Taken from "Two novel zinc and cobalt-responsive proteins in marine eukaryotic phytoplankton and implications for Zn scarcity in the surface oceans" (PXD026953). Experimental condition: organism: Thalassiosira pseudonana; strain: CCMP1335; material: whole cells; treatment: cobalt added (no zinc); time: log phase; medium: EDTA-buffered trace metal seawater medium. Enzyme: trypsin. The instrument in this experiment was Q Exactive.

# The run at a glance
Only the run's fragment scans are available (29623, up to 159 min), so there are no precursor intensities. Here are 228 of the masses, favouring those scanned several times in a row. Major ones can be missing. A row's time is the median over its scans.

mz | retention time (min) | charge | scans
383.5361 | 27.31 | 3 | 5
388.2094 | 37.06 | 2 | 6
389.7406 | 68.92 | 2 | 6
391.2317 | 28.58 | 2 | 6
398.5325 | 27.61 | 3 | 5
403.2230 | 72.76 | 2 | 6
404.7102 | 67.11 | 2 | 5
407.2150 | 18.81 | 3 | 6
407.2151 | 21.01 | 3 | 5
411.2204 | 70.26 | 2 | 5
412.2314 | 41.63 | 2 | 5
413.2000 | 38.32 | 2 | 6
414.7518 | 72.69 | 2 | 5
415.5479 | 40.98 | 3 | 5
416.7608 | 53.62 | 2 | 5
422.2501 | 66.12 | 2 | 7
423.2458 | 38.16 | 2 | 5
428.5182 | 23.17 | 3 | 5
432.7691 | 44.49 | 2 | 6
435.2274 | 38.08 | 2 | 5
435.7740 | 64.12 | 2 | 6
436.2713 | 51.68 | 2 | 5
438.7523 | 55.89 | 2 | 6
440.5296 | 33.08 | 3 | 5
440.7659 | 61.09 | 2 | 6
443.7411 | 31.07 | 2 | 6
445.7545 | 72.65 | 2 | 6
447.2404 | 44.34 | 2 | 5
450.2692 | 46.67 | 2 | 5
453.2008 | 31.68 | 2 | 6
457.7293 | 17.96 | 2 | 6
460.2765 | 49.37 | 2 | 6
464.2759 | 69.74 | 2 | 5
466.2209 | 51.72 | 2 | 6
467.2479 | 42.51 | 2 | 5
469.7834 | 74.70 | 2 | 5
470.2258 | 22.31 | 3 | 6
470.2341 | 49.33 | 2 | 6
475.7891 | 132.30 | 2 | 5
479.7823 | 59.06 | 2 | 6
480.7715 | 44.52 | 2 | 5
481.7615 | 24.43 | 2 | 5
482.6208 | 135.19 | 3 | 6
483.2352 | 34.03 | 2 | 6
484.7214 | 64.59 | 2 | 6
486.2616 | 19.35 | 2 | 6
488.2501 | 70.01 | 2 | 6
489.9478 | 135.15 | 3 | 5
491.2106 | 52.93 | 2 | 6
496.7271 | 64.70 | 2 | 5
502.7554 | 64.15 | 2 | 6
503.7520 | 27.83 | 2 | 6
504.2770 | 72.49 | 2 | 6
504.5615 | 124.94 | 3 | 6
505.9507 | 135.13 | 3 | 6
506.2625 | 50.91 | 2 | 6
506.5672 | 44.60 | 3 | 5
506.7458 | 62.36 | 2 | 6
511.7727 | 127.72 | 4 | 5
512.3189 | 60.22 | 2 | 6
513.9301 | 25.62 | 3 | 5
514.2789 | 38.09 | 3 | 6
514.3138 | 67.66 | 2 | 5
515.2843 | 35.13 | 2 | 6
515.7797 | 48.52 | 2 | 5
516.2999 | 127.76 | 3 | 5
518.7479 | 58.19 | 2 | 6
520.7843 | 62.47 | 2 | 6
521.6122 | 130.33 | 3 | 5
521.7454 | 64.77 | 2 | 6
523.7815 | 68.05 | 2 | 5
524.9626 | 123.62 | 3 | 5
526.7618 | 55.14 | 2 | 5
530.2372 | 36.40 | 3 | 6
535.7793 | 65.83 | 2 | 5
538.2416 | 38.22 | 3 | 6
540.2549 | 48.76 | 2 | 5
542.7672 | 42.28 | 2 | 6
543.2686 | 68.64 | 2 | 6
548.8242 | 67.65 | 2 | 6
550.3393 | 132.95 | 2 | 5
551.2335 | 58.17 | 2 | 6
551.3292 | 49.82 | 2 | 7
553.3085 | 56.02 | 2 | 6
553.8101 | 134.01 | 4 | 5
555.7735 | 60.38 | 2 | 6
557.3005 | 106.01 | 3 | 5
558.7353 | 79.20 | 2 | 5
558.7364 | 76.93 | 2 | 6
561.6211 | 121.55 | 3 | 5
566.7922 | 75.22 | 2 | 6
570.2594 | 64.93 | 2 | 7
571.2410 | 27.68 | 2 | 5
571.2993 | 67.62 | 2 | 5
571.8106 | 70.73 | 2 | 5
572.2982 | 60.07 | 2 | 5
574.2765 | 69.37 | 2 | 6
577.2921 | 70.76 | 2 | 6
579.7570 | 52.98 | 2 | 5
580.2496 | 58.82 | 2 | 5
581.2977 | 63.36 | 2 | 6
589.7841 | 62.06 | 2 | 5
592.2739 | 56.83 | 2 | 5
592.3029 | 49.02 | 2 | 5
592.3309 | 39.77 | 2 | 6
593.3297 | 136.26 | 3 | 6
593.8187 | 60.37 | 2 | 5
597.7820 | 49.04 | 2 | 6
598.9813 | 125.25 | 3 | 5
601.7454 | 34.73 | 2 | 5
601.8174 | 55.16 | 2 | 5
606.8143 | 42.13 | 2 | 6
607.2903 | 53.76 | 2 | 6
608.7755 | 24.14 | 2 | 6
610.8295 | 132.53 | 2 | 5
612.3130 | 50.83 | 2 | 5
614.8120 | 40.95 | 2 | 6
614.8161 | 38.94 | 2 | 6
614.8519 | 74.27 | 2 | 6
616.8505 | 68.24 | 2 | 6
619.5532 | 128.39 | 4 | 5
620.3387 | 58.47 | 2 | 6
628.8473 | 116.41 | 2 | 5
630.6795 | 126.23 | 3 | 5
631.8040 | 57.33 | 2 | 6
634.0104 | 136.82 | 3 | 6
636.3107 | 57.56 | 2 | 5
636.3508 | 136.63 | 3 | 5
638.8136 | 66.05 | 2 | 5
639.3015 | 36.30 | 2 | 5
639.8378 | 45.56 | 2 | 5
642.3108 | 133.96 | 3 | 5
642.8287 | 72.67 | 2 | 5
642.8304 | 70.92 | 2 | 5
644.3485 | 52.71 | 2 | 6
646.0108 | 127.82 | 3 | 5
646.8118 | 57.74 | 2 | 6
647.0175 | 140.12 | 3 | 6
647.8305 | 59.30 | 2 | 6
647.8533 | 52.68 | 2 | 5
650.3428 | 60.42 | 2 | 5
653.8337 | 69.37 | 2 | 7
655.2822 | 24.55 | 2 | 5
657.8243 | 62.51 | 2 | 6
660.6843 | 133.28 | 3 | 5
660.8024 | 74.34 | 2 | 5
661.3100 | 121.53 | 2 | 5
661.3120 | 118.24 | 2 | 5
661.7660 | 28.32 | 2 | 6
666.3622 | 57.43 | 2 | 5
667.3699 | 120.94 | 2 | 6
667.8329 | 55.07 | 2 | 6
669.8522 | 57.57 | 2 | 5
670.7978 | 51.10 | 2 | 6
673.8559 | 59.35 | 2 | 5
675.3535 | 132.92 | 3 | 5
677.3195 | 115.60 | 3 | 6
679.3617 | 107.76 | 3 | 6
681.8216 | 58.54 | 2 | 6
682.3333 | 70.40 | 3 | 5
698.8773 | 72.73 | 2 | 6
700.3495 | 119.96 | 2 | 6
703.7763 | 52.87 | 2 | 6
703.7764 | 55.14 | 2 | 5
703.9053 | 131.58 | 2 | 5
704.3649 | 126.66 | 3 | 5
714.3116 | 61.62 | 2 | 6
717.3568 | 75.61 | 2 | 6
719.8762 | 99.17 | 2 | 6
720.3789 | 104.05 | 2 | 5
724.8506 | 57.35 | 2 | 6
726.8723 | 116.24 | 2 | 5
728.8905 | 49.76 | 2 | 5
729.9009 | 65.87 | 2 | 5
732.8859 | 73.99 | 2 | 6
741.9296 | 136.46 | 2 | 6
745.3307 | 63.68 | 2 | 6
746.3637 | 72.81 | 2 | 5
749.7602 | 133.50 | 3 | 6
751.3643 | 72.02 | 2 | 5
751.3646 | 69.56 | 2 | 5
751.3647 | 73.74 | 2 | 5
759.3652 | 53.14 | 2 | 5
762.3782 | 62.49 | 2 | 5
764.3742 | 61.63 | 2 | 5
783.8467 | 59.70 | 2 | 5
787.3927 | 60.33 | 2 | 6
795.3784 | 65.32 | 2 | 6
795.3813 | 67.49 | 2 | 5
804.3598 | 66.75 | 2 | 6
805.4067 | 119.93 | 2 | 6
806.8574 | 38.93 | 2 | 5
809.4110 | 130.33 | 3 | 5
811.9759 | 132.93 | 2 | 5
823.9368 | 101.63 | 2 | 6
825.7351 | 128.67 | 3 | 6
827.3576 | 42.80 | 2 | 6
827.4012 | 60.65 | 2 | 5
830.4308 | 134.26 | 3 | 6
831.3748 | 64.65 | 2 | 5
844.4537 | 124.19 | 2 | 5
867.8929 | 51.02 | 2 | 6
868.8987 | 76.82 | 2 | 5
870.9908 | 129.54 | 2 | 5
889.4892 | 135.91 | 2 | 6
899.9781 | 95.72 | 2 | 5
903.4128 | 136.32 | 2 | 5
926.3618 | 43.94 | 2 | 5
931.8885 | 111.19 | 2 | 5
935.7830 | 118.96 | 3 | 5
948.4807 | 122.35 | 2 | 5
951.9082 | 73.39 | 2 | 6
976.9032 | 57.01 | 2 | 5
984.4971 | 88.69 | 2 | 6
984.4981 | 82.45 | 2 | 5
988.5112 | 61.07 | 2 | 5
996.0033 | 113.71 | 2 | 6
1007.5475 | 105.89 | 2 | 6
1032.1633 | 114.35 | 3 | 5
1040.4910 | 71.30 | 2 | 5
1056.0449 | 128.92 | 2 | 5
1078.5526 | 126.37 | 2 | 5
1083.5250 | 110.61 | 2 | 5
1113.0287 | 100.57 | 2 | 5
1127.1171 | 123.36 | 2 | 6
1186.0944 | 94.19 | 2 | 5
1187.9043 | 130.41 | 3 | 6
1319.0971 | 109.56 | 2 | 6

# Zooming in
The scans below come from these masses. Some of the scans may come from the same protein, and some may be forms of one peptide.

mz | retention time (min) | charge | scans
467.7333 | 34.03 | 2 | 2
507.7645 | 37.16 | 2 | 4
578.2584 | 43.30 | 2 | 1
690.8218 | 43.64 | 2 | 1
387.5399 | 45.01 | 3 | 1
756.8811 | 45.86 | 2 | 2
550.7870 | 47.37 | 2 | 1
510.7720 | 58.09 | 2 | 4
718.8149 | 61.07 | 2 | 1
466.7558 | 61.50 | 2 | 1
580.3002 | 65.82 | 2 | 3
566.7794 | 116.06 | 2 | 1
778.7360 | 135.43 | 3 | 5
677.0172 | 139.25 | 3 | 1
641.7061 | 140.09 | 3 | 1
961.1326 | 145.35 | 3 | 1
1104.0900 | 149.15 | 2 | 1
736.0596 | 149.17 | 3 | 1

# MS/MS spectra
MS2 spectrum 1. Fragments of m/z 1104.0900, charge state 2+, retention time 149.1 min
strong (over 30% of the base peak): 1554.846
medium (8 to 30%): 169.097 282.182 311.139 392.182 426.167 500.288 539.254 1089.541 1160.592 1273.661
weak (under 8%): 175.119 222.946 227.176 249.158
Identified fragments: 169.097 = PA internal; 175.119 = y1; 227.176 = IL internal; 282.182 = LPA internal; 311.139 = YF internal; 392.182 = b3; 426.167 = DYF internal; 539.254 = b4; 1089.541 = y9; 1160.592 = y10; 1273.661 = y11; 1554.846 = y14
First choice: LDYFLPAILALEETVEVDR isolated at M+1 - fairly confident, 90%

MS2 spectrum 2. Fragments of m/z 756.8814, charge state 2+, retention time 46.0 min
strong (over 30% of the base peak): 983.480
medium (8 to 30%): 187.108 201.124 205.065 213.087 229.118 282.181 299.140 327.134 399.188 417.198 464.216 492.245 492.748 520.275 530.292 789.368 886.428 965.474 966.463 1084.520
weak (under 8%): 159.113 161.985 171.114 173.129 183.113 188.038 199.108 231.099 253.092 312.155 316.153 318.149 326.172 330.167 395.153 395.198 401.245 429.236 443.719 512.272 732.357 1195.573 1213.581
Identified fragments: 159.113 = SV-CO internal; 171.114 = TP-CO internal; 173.129 = a2; 183.113 = b2-H2O; 187.108 = SV internal; 199.108 = TP internal; 201.124 = b2; 213.087 = PD internal; 229.118 = VE internal; 231.099 = ET internal; 282.181 = b3-H2O; 312.155 = VET-H2O internal; 316.153 = SVE internal; 327.134 = GPDG internal; 330.167 = VET internal; 395.198 = y8(2+); 417.198 = SVET internal; 429.236 = b4; 443.719 = y9(2+); 464.216 = PPGPD internal; 492.245 = y10(2+); 492.748 = y10(2+) isotope; 512.272 = b5-H2O; 520.275 = y5; 530.292 = b5; 732.357 = y7; 789.368 = y8; 886.428 = y9; 965.474 = y10-H2O; 966.463 = y10-NH3; 983.480 = y10; 1084.520 = y11; 1195.573 = y12-H2O; 1213.581 = y12
First choice: ISVETPPGPDGNTTK - confident, 99%

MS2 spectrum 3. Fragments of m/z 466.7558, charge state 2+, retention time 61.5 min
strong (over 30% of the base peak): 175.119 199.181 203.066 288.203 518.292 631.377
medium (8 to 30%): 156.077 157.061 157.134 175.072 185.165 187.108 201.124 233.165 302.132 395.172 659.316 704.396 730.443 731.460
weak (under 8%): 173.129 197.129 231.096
Identified fragments: 175.072 = a2; 175.119 = y1; 203.066 = b2; 231.096 = TE internal; 288.203 = y2; 302.132 = b3; 518.292 = y4; 631.377 = y5; 730.443 = y6
First choice: SDVLTEIR - confident, 99%

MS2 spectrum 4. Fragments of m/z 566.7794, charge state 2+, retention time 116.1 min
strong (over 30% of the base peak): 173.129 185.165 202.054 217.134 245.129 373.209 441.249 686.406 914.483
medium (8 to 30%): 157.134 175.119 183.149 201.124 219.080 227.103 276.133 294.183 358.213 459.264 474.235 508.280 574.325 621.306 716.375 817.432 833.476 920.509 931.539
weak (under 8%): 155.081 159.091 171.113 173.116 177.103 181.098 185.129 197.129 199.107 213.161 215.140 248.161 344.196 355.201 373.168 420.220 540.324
Identified fragments: 155.081 = b2-CH4SO; 219.080 = b2; 294.183 = y2; 441.249 = y3; 716.375 = y5; 817.432 = y6; 914.483 = y7
First choice: AM(ox)PTFQFFK - confident, 99%

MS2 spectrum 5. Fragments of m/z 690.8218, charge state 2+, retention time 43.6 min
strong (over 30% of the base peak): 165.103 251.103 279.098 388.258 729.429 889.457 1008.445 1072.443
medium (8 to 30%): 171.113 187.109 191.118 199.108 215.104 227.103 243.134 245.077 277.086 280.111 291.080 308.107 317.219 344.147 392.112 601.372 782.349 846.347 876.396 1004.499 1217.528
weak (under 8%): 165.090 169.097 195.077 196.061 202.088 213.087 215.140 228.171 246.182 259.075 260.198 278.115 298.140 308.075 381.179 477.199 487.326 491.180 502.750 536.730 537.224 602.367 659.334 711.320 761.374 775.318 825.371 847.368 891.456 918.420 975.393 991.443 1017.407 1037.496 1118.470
Identified fragments: 187.109 = a2; 215.104 = b2; 260.198 = y2; 317.219 = y3; 344.147 = b3; 388.258 = y4; 392.112 = DEM(ox) internal; 487.326 = y5; 491.180 = b4; 601.372 = y6; 729.429 = y8; 889.457 = y9
First choice: VDEM(ox)C(cam)GANVAGLK isolated at M+1 - confident, 99%

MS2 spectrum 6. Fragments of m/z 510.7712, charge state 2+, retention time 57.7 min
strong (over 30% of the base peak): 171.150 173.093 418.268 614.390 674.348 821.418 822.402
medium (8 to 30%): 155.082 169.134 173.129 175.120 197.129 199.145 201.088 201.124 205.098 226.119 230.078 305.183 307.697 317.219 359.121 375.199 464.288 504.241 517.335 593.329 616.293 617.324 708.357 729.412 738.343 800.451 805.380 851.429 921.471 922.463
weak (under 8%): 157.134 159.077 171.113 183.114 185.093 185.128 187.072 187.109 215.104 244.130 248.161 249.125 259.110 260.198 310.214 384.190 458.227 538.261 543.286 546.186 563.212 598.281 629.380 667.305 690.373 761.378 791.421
Identified fragments: 171.150 = a2; 199.145 = b2; 260.198 = y2; 317.219 = y3; 359.121 = NDE internal; 464.288 = y4; 593.329 = y5; 708.357 = y6; 805.380 = y7-NH3; 822.402 = y7; 921.471 = y8
First choice: VVNDEFGIK - leaning, 70%; else VVNDEFGLK - doubtful, 30%
Looks chimeric with: VDKDGTIADPVLGTK, charge 3, m/z 510.28; its peaks: 215.104 = b2; 248.161 = y2; 305.183 = y3; 418.268 = y4; 458.227 = b4; 517.335 = y5; 614.390 = y6; 616.293 = b6; 729.412 = y7; 800.451 = y8

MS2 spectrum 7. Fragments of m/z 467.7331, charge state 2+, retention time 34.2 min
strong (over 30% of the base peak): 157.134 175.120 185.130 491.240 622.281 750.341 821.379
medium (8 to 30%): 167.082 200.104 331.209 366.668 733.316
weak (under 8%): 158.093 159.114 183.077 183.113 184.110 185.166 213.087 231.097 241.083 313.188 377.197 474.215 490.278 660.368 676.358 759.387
Identified fragments: 157.134 = a2; 158.093 = y1-NH3; 175.120 = y1; 185.130 = b2; 200.104 = AQ internal; 313.188 = b3; 331.209 = y3; 474.215 = y4-NH3; 491.240 = y4; 622.281 = y5; 733.316 = y6-NH3; 750.341 = y6; 821.379 = y7
First choice: IAQMC(cam)GVR - confident, 99%

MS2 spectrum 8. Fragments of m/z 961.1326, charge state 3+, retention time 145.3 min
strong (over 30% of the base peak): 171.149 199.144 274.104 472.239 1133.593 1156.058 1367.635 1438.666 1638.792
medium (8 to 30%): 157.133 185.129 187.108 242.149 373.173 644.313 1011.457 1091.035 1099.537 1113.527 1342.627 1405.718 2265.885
Identified fragments: no assignments
First choice: unassigned

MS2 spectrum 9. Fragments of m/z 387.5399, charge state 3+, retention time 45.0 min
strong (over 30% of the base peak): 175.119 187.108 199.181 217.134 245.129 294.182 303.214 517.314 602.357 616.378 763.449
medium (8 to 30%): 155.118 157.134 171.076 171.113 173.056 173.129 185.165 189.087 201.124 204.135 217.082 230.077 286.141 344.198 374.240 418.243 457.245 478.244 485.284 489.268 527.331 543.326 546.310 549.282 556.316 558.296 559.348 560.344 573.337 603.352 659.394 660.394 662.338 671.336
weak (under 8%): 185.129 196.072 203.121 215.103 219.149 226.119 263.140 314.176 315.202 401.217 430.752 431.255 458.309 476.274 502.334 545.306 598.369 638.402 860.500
Identified fragments: 173.056 = b2; 175.119 = y1; 226.119 = GAP internal; 230.077 = b3; 303.214 = y2; 344.198 = PFV internal; 401.217 = y3-NH3; 418.243 = y3; 430.752 = y7(2+); 431.255 = y7(2+) isotope; 517.314 = y4; 558.296 = PFVVD internal; 598.369 = y5-H2O; 616.378 = y5; 763.449 = y6; 860.500 = y7
First choice: DGGAPFVVDKR - confident, 99%

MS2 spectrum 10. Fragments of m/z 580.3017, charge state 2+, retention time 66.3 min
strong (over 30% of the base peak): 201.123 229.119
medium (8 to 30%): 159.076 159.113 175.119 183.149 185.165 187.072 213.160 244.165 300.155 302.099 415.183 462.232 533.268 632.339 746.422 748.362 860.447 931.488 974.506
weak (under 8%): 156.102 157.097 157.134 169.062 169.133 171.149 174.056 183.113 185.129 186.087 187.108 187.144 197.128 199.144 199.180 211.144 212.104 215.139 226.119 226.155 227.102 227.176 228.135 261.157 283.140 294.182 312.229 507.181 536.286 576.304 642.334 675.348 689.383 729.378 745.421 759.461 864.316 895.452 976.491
Identified fragments: 157.134 = IA-CO internal; 159.076 = AD-CO internal; 185.129 = IA internal; 185.165 = IV-CO internal; 187.072 = AD internal; 201.123 = a2; 213.160 = IV internal; 228.135 = VAG internal; 229.119 = b2; 261.157 = y2; 300.155 = b3; 415.183 = b4; 462.232 = y5; 533.268 = y6; 632.339 = y7; 745.421 = y8; 860.447 = y9; 931.488 = y10
First choice: DIADIVAGSGNK - confident, 99%

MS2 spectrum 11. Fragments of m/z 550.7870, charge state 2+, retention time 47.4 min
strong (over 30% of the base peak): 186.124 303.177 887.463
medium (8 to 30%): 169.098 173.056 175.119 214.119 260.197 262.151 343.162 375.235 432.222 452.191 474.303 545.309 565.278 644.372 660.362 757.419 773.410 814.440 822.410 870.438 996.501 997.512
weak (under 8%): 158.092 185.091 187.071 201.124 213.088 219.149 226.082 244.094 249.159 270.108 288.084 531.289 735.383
Identified fragments: 158.092 = y1-NH3; 175.119 = y1; 186.124 = a2; 214.119 = b2; 226.082 = NE-H2O internal; 244.094 = NE internal; 303.177 = y2; 343.162 = VNE internal; 432.222 = y3; 545.309 = y4; 644.372 = y5; 773.410 = y6; 870.438 = y7-NH3; 887.463 = y7
First choice: NVNEVLEQR - confident, 99%

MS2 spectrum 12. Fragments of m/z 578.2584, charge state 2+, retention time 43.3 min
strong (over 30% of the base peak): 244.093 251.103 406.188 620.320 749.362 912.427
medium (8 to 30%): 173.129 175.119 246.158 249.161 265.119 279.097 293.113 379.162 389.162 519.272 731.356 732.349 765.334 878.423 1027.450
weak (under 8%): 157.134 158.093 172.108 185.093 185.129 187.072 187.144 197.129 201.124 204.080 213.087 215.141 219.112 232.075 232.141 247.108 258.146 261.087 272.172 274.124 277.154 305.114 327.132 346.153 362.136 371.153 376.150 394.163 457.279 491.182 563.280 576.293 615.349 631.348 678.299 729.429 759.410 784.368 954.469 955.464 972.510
Identified fragments: 158.093 = y1-NH3; 175.119 = y1; 187.072 = AD internal; 187.144 = TI-CO internal; 197.129 = TI-H2O internal; 204.080 = C(cam)A-CO internal; 215.141 = TI internal; 232.075 = C(cam)A internal; 244.093 = b3; 246.158 = y2; 251.103 = DY-CO internal; 265.119 = YE-CO internal; 274.124 = IC(cam) internal; 279.097 = DY internal; 293.113 = YE internal; 376.150 = YET-H2O internal; 389.162 = y3-NH3; 394.163 = YET internal; 406.188 = y3; 519.272 = y4; 620.320 = y5; 731.356 = y6-H2O; 749.362 = y6; 912.427 = y7; 1027.450 = y8
First choice: GADYETIC(cam)AR - confident, 99%

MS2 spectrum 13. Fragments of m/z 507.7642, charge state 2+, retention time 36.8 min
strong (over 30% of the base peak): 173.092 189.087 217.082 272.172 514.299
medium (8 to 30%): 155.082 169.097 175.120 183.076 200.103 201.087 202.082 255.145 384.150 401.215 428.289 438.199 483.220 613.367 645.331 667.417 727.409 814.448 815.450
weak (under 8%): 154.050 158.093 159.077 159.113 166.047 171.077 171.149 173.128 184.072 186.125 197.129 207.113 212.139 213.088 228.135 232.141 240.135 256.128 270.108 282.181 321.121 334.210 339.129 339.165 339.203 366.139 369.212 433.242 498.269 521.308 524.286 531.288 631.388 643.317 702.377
Identified fragments: 158.093 = y1-NH3; 159.077 = AS internal; 173.092 = a2; 175.120 = y1; 183.076 = b2-H2O; 184.072 = SN-H2O internal; 201.087 = b2; 202.082 = SN internal; 255.145 = y2-NH3; 270.108 = b3-H2O; 272.172 = y2; 384.150 = b4-H2O; 401.215 = y3; 483.220 = b5-H2O; 514.299 = y4; 613.367 = y5; 727.409 = y6; 814.448 = y7; 815.450 = y7 isotope
First choice: EASNVLEPR - confident, 99%

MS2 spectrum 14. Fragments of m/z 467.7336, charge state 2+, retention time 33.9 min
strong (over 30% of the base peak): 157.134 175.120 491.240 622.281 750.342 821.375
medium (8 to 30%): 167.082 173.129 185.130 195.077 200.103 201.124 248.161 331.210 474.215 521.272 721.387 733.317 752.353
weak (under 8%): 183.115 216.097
The same precursor as scan 7 and at about the same time. Recurring here: that scan's b2, y1, y3, y4, y5, y6 and y7.
Identified fragments: 157.134 = a2; 175.120 = y1; 185.130 = b2; 200.103 = AQ internal; 331.210 = y3; 474.215 = y4-NH3; 491.240 = y4; 622.281 = y5; 733.317 = y6-NH3; 750.342 = y6; 821.375 = y7
First choice: IAQMC(cam)GVR - confident, 99%

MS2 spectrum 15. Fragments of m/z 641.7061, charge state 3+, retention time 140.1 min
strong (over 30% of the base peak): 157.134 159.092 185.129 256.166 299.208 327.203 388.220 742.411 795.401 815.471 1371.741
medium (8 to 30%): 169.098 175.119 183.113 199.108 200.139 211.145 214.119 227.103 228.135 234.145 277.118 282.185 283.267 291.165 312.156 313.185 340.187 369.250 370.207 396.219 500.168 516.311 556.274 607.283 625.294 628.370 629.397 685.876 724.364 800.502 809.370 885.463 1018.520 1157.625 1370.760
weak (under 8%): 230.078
Identified fragments: 157.134 = a2; 159.092 = Imm-W; 185.129 = b2; 200.139 = NI-CO internal; 214.119 = AAA internal; 228.135 = NI internal; 230.078 = DN internal; 234.145 = y2; 256.166 = b3; 291.165 = y3; 299.208 = a4; 327.203 = b4; 369.250 = AAIL internal; 370.207 = y4-H2O; 388.220 = y4; 516.311 = y5; 629.397 = y6; 685.876 = y13(2+); 742.411 = y14(2+); 815.471 = y7; 1157.625 = y10; 1370.760 = y13
First choice: IAAAILGGVDNIWIKPGSK - confident, 99%
Looks chimeric with: AHSESIVAIFENPVDVAK, charge 3, m/z 642.67; its peaks: 625.294 = b6; 628.370 = y6; 724.364 = b7; 795.401 = b8; 1018.520 = y9

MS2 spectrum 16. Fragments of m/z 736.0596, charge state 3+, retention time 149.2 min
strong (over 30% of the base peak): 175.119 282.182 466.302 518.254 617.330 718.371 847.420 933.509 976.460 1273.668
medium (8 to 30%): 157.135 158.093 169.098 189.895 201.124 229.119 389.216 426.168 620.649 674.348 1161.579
Identified fragments: 158.093 = y1-NH3; 169.098 = PA internal; 175.119 = y1; 201.124 = a2; 229.119 = b2; 282.182 = LPA internal; 389.216 = y3; 426.168 = DYF internal; 466.302 = PAILA internal; 518.254 = y4; 617.330 = y5; 718.371 = y6; 847.420 = y7; 933.509 = b8; 976.460 = y8; 1273.668 = y11
First choice: LDYFLPAILALEETVEVDR - confident, 99%

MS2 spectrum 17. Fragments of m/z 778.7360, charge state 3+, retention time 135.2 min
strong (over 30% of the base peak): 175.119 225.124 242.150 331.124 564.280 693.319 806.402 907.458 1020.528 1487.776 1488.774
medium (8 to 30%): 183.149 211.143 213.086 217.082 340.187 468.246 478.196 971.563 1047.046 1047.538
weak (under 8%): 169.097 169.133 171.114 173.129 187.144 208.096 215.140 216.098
Identified fragments: 175.119 = y1; 183.149 = PL-CO internal; 187.144 = LT-CO internal; 211.143 = PL internal; 215.140 = LT internal; 216.098 = QS internal; 217.082 = SE internal; 225.124 = b2-NH3; 242.150 = b2; 331.124 = SEN internal; 340.187 = PLE internal; 468.246 = PLEQ internal; 478.196 = SENF internal; 564.280 = y4; 693.319 = y5; 806.402 = y6; 907.458 = y7; 1020.528 = y8; 1047.046 = y17(2+); 1487.776 = y12; 1488.774 = y12 isotope
First choice: LQSENFKPLEQLTLEPYER - fairly confident, 90%

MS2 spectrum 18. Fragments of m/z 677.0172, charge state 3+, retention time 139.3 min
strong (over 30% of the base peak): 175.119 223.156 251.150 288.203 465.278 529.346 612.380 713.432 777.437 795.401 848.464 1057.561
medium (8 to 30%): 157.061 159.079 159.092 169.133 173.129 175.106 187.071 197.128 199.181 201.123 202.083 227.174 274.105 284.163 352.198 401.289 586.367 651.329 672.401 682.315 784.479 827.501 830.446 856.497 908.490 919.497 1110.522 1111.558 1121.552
Identified fragments: 173.129 = IS-CO internal; 175.119 = y1; 187.071 = GE internal; 199.181 = LI-CO internal; 201.123 = IS internal; 202.083 = b3; 223.156 = HL-CO internal; 227.174 = LI internal; 251.150 = HL internal; 274.105 = SDA internal; 288.203 = y2; 352.198 = LTH internal; 401.289 = y3; 465.278 = LTHL internal; 529.346 = y4; 612.380 = y5-CH4SO; 682.315 = b7; 713.432 = y6-CH4SO; 777.437 = y6; 795.401 = b8; 830.446 = y7-H2O; 848.464 = y7; 908.490 = b9; 919.497 = y8; 1057.561 = y10-CH4SO; 1110.522 = b11; 1121.552 = y10
First choice: SGGELTHLISDAATM(ox)QLIR - confident, 99%

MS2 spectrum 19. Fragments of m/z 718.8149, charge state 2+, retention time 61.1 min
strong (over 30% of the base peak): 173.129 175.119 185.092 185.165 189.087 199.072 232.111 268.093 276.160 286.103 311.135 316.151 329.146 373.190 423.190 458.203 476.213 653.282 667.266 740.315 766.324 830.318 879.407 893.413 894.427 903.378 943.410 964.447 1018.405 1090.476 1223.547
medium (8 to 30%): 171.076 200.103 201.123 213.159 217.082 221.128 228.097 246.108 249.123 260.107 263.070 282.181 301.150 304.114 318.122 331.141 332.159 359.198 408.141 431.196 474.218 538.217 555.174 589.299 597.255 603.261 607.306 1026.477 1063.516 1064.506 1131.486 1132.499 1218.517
Identified fragments: 228.097 = b3-H2O; 246.108 = b3; 276.160 = y2; 329.146 = b4-H2O; 408.141 = YED internal; 423.190 = y3; 474.218 = y4-CH4SO; 476.213 = b5-H2O; 538.217 = y4; 555.174 = YEDM(ox) internal; 589.299 = b6-H2O; 603.261 = y5-CH4SO; 607.306 = b6; 667.266 = y5; 766.324 = y6-CH4SO; 830.318 = y6; 879.407 = y7-CH4SO; 943.410 = y7; 1026.477 = y8-CH4SO; 1090.476 = y8
First choice: SGTTFLYEDM(ox)KE - confident, 99%
Looks chimeric with: DTSLDYSGNFC(cam)R, charge 2, m/z 717.80; its peaks: 175.119 = y1; 217.082 = b2; 304.114 = b3; 653.282 = y5; 740.315 = y6; 903.378 = y7; 1018.405 = y8; 1131.486 = y9; 1218.517 = y10

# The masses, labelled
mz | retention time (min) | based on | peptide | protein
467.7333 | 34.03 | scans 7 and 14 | IAQMC(cam)GVR | Thioredoxin (B8C830)
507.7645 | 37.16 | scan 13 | EASNVLEPR | ALDO2
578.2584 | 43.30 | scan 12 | GADYETIC(cam)AR | gapC3
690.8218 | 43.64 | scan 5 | VDEM(ox)C(cam)GANVAGLK isolated at M+1 | Thioredoxin (B8C830)
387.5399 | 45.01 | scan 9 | DGGAPFVVDKR | EF-hand domain-containing protein (B8BX37)
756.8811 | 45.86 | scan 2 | ISVETPPGPDGNTTK | rRNA 2'-O-methyltransferase fibrillarin (B8CBC2)
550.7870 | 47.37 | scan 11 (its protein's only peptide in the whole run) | NVNEVLEQR | histidinol-phosphate transaminase (B8BPZ8) (rests on one peptide)
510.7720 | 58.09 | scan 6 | VVNDEFGIK (I or L uncertain) | gapC3
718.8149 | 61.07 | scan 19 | SGTTFLYEDM(ox)KE | Ubiquitin-like domain-containing protein (B8C272)
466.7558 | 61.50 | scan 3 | SDVLTEIR | Ion transport domain-containing protein (B8C5D9)
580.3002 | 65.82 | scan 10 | DIADIVAGSGNK | Prohibitin (B8BS69)
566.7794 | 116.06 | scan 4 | AM(ox)PTFQFFK | Thioredoxin (B8C830)
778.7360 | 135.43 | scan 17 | LQSENFKPLEQLTLEPYER | rRNA 2'-O-methyltransferase fibrillarin (B8CBC2)
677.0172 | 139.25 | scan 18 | SGGELTHLISDAATM(ox)QLIR | EF-hand domain-containing protein (B8BX37)
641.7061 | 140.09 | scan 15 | IAAAILGGVDNIWIKPGSK | rRNA 2'-O-methyltransferase fibrillarin (B8CBC2)
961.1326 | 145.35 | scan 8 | unknown | -
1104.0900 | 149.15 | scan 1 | LDYFLPAILALEETVEVDR isolated at M+1 | Ion transport domain-containing protein (B8C5D9)
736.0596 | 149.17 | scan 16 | LDYFLPAILALEETVEVDR | Ion transport domain-containing protein (B8C5D9)

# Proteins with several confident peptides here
- Scans 1, 3 and 16: 2 peptides of Ion transport domain-containing protein (THAPSDRAFT_23036, B8C5D9, Thalassiosira pseudonana). These scans cover residues 574-592 and 1057-1064 of its 1091 residues.
- Scans 2, 15 and 17: 3 peptides of rRNA 2'-O-methyltransferase fibrillarin (THAPSDRAFT_9442, B8CBC2, Thalassiosira pseudonana). These scans cover residues 98-112, 125-143 and 267-285 of its 304 residues.
- Scans 4, 5, 7 and 14: 3 peptides of Thioredoxin (THAPSDRAFT_41697, B8C830, Thalassiosira pseudonana). These scans cover residues 65-81 and 86-98 of its 105 residues.
- Scans 6 and 12: 2 peptides of Glyceraldehyde-3-phosphate dehydrogenase (gapC3, B8C247, Thalassiosira pseudonana). These scans cover residues 164-172 and 253-262 of its 336 residues.
- Scans 9 and 18: 2 peptides of EF-hand domain-containing protein (THAPSDRAFT_21640, B8BX37, Thalassiosira pseudonana). These scans cover residues 232-242 and 319-337 of its 560 residues.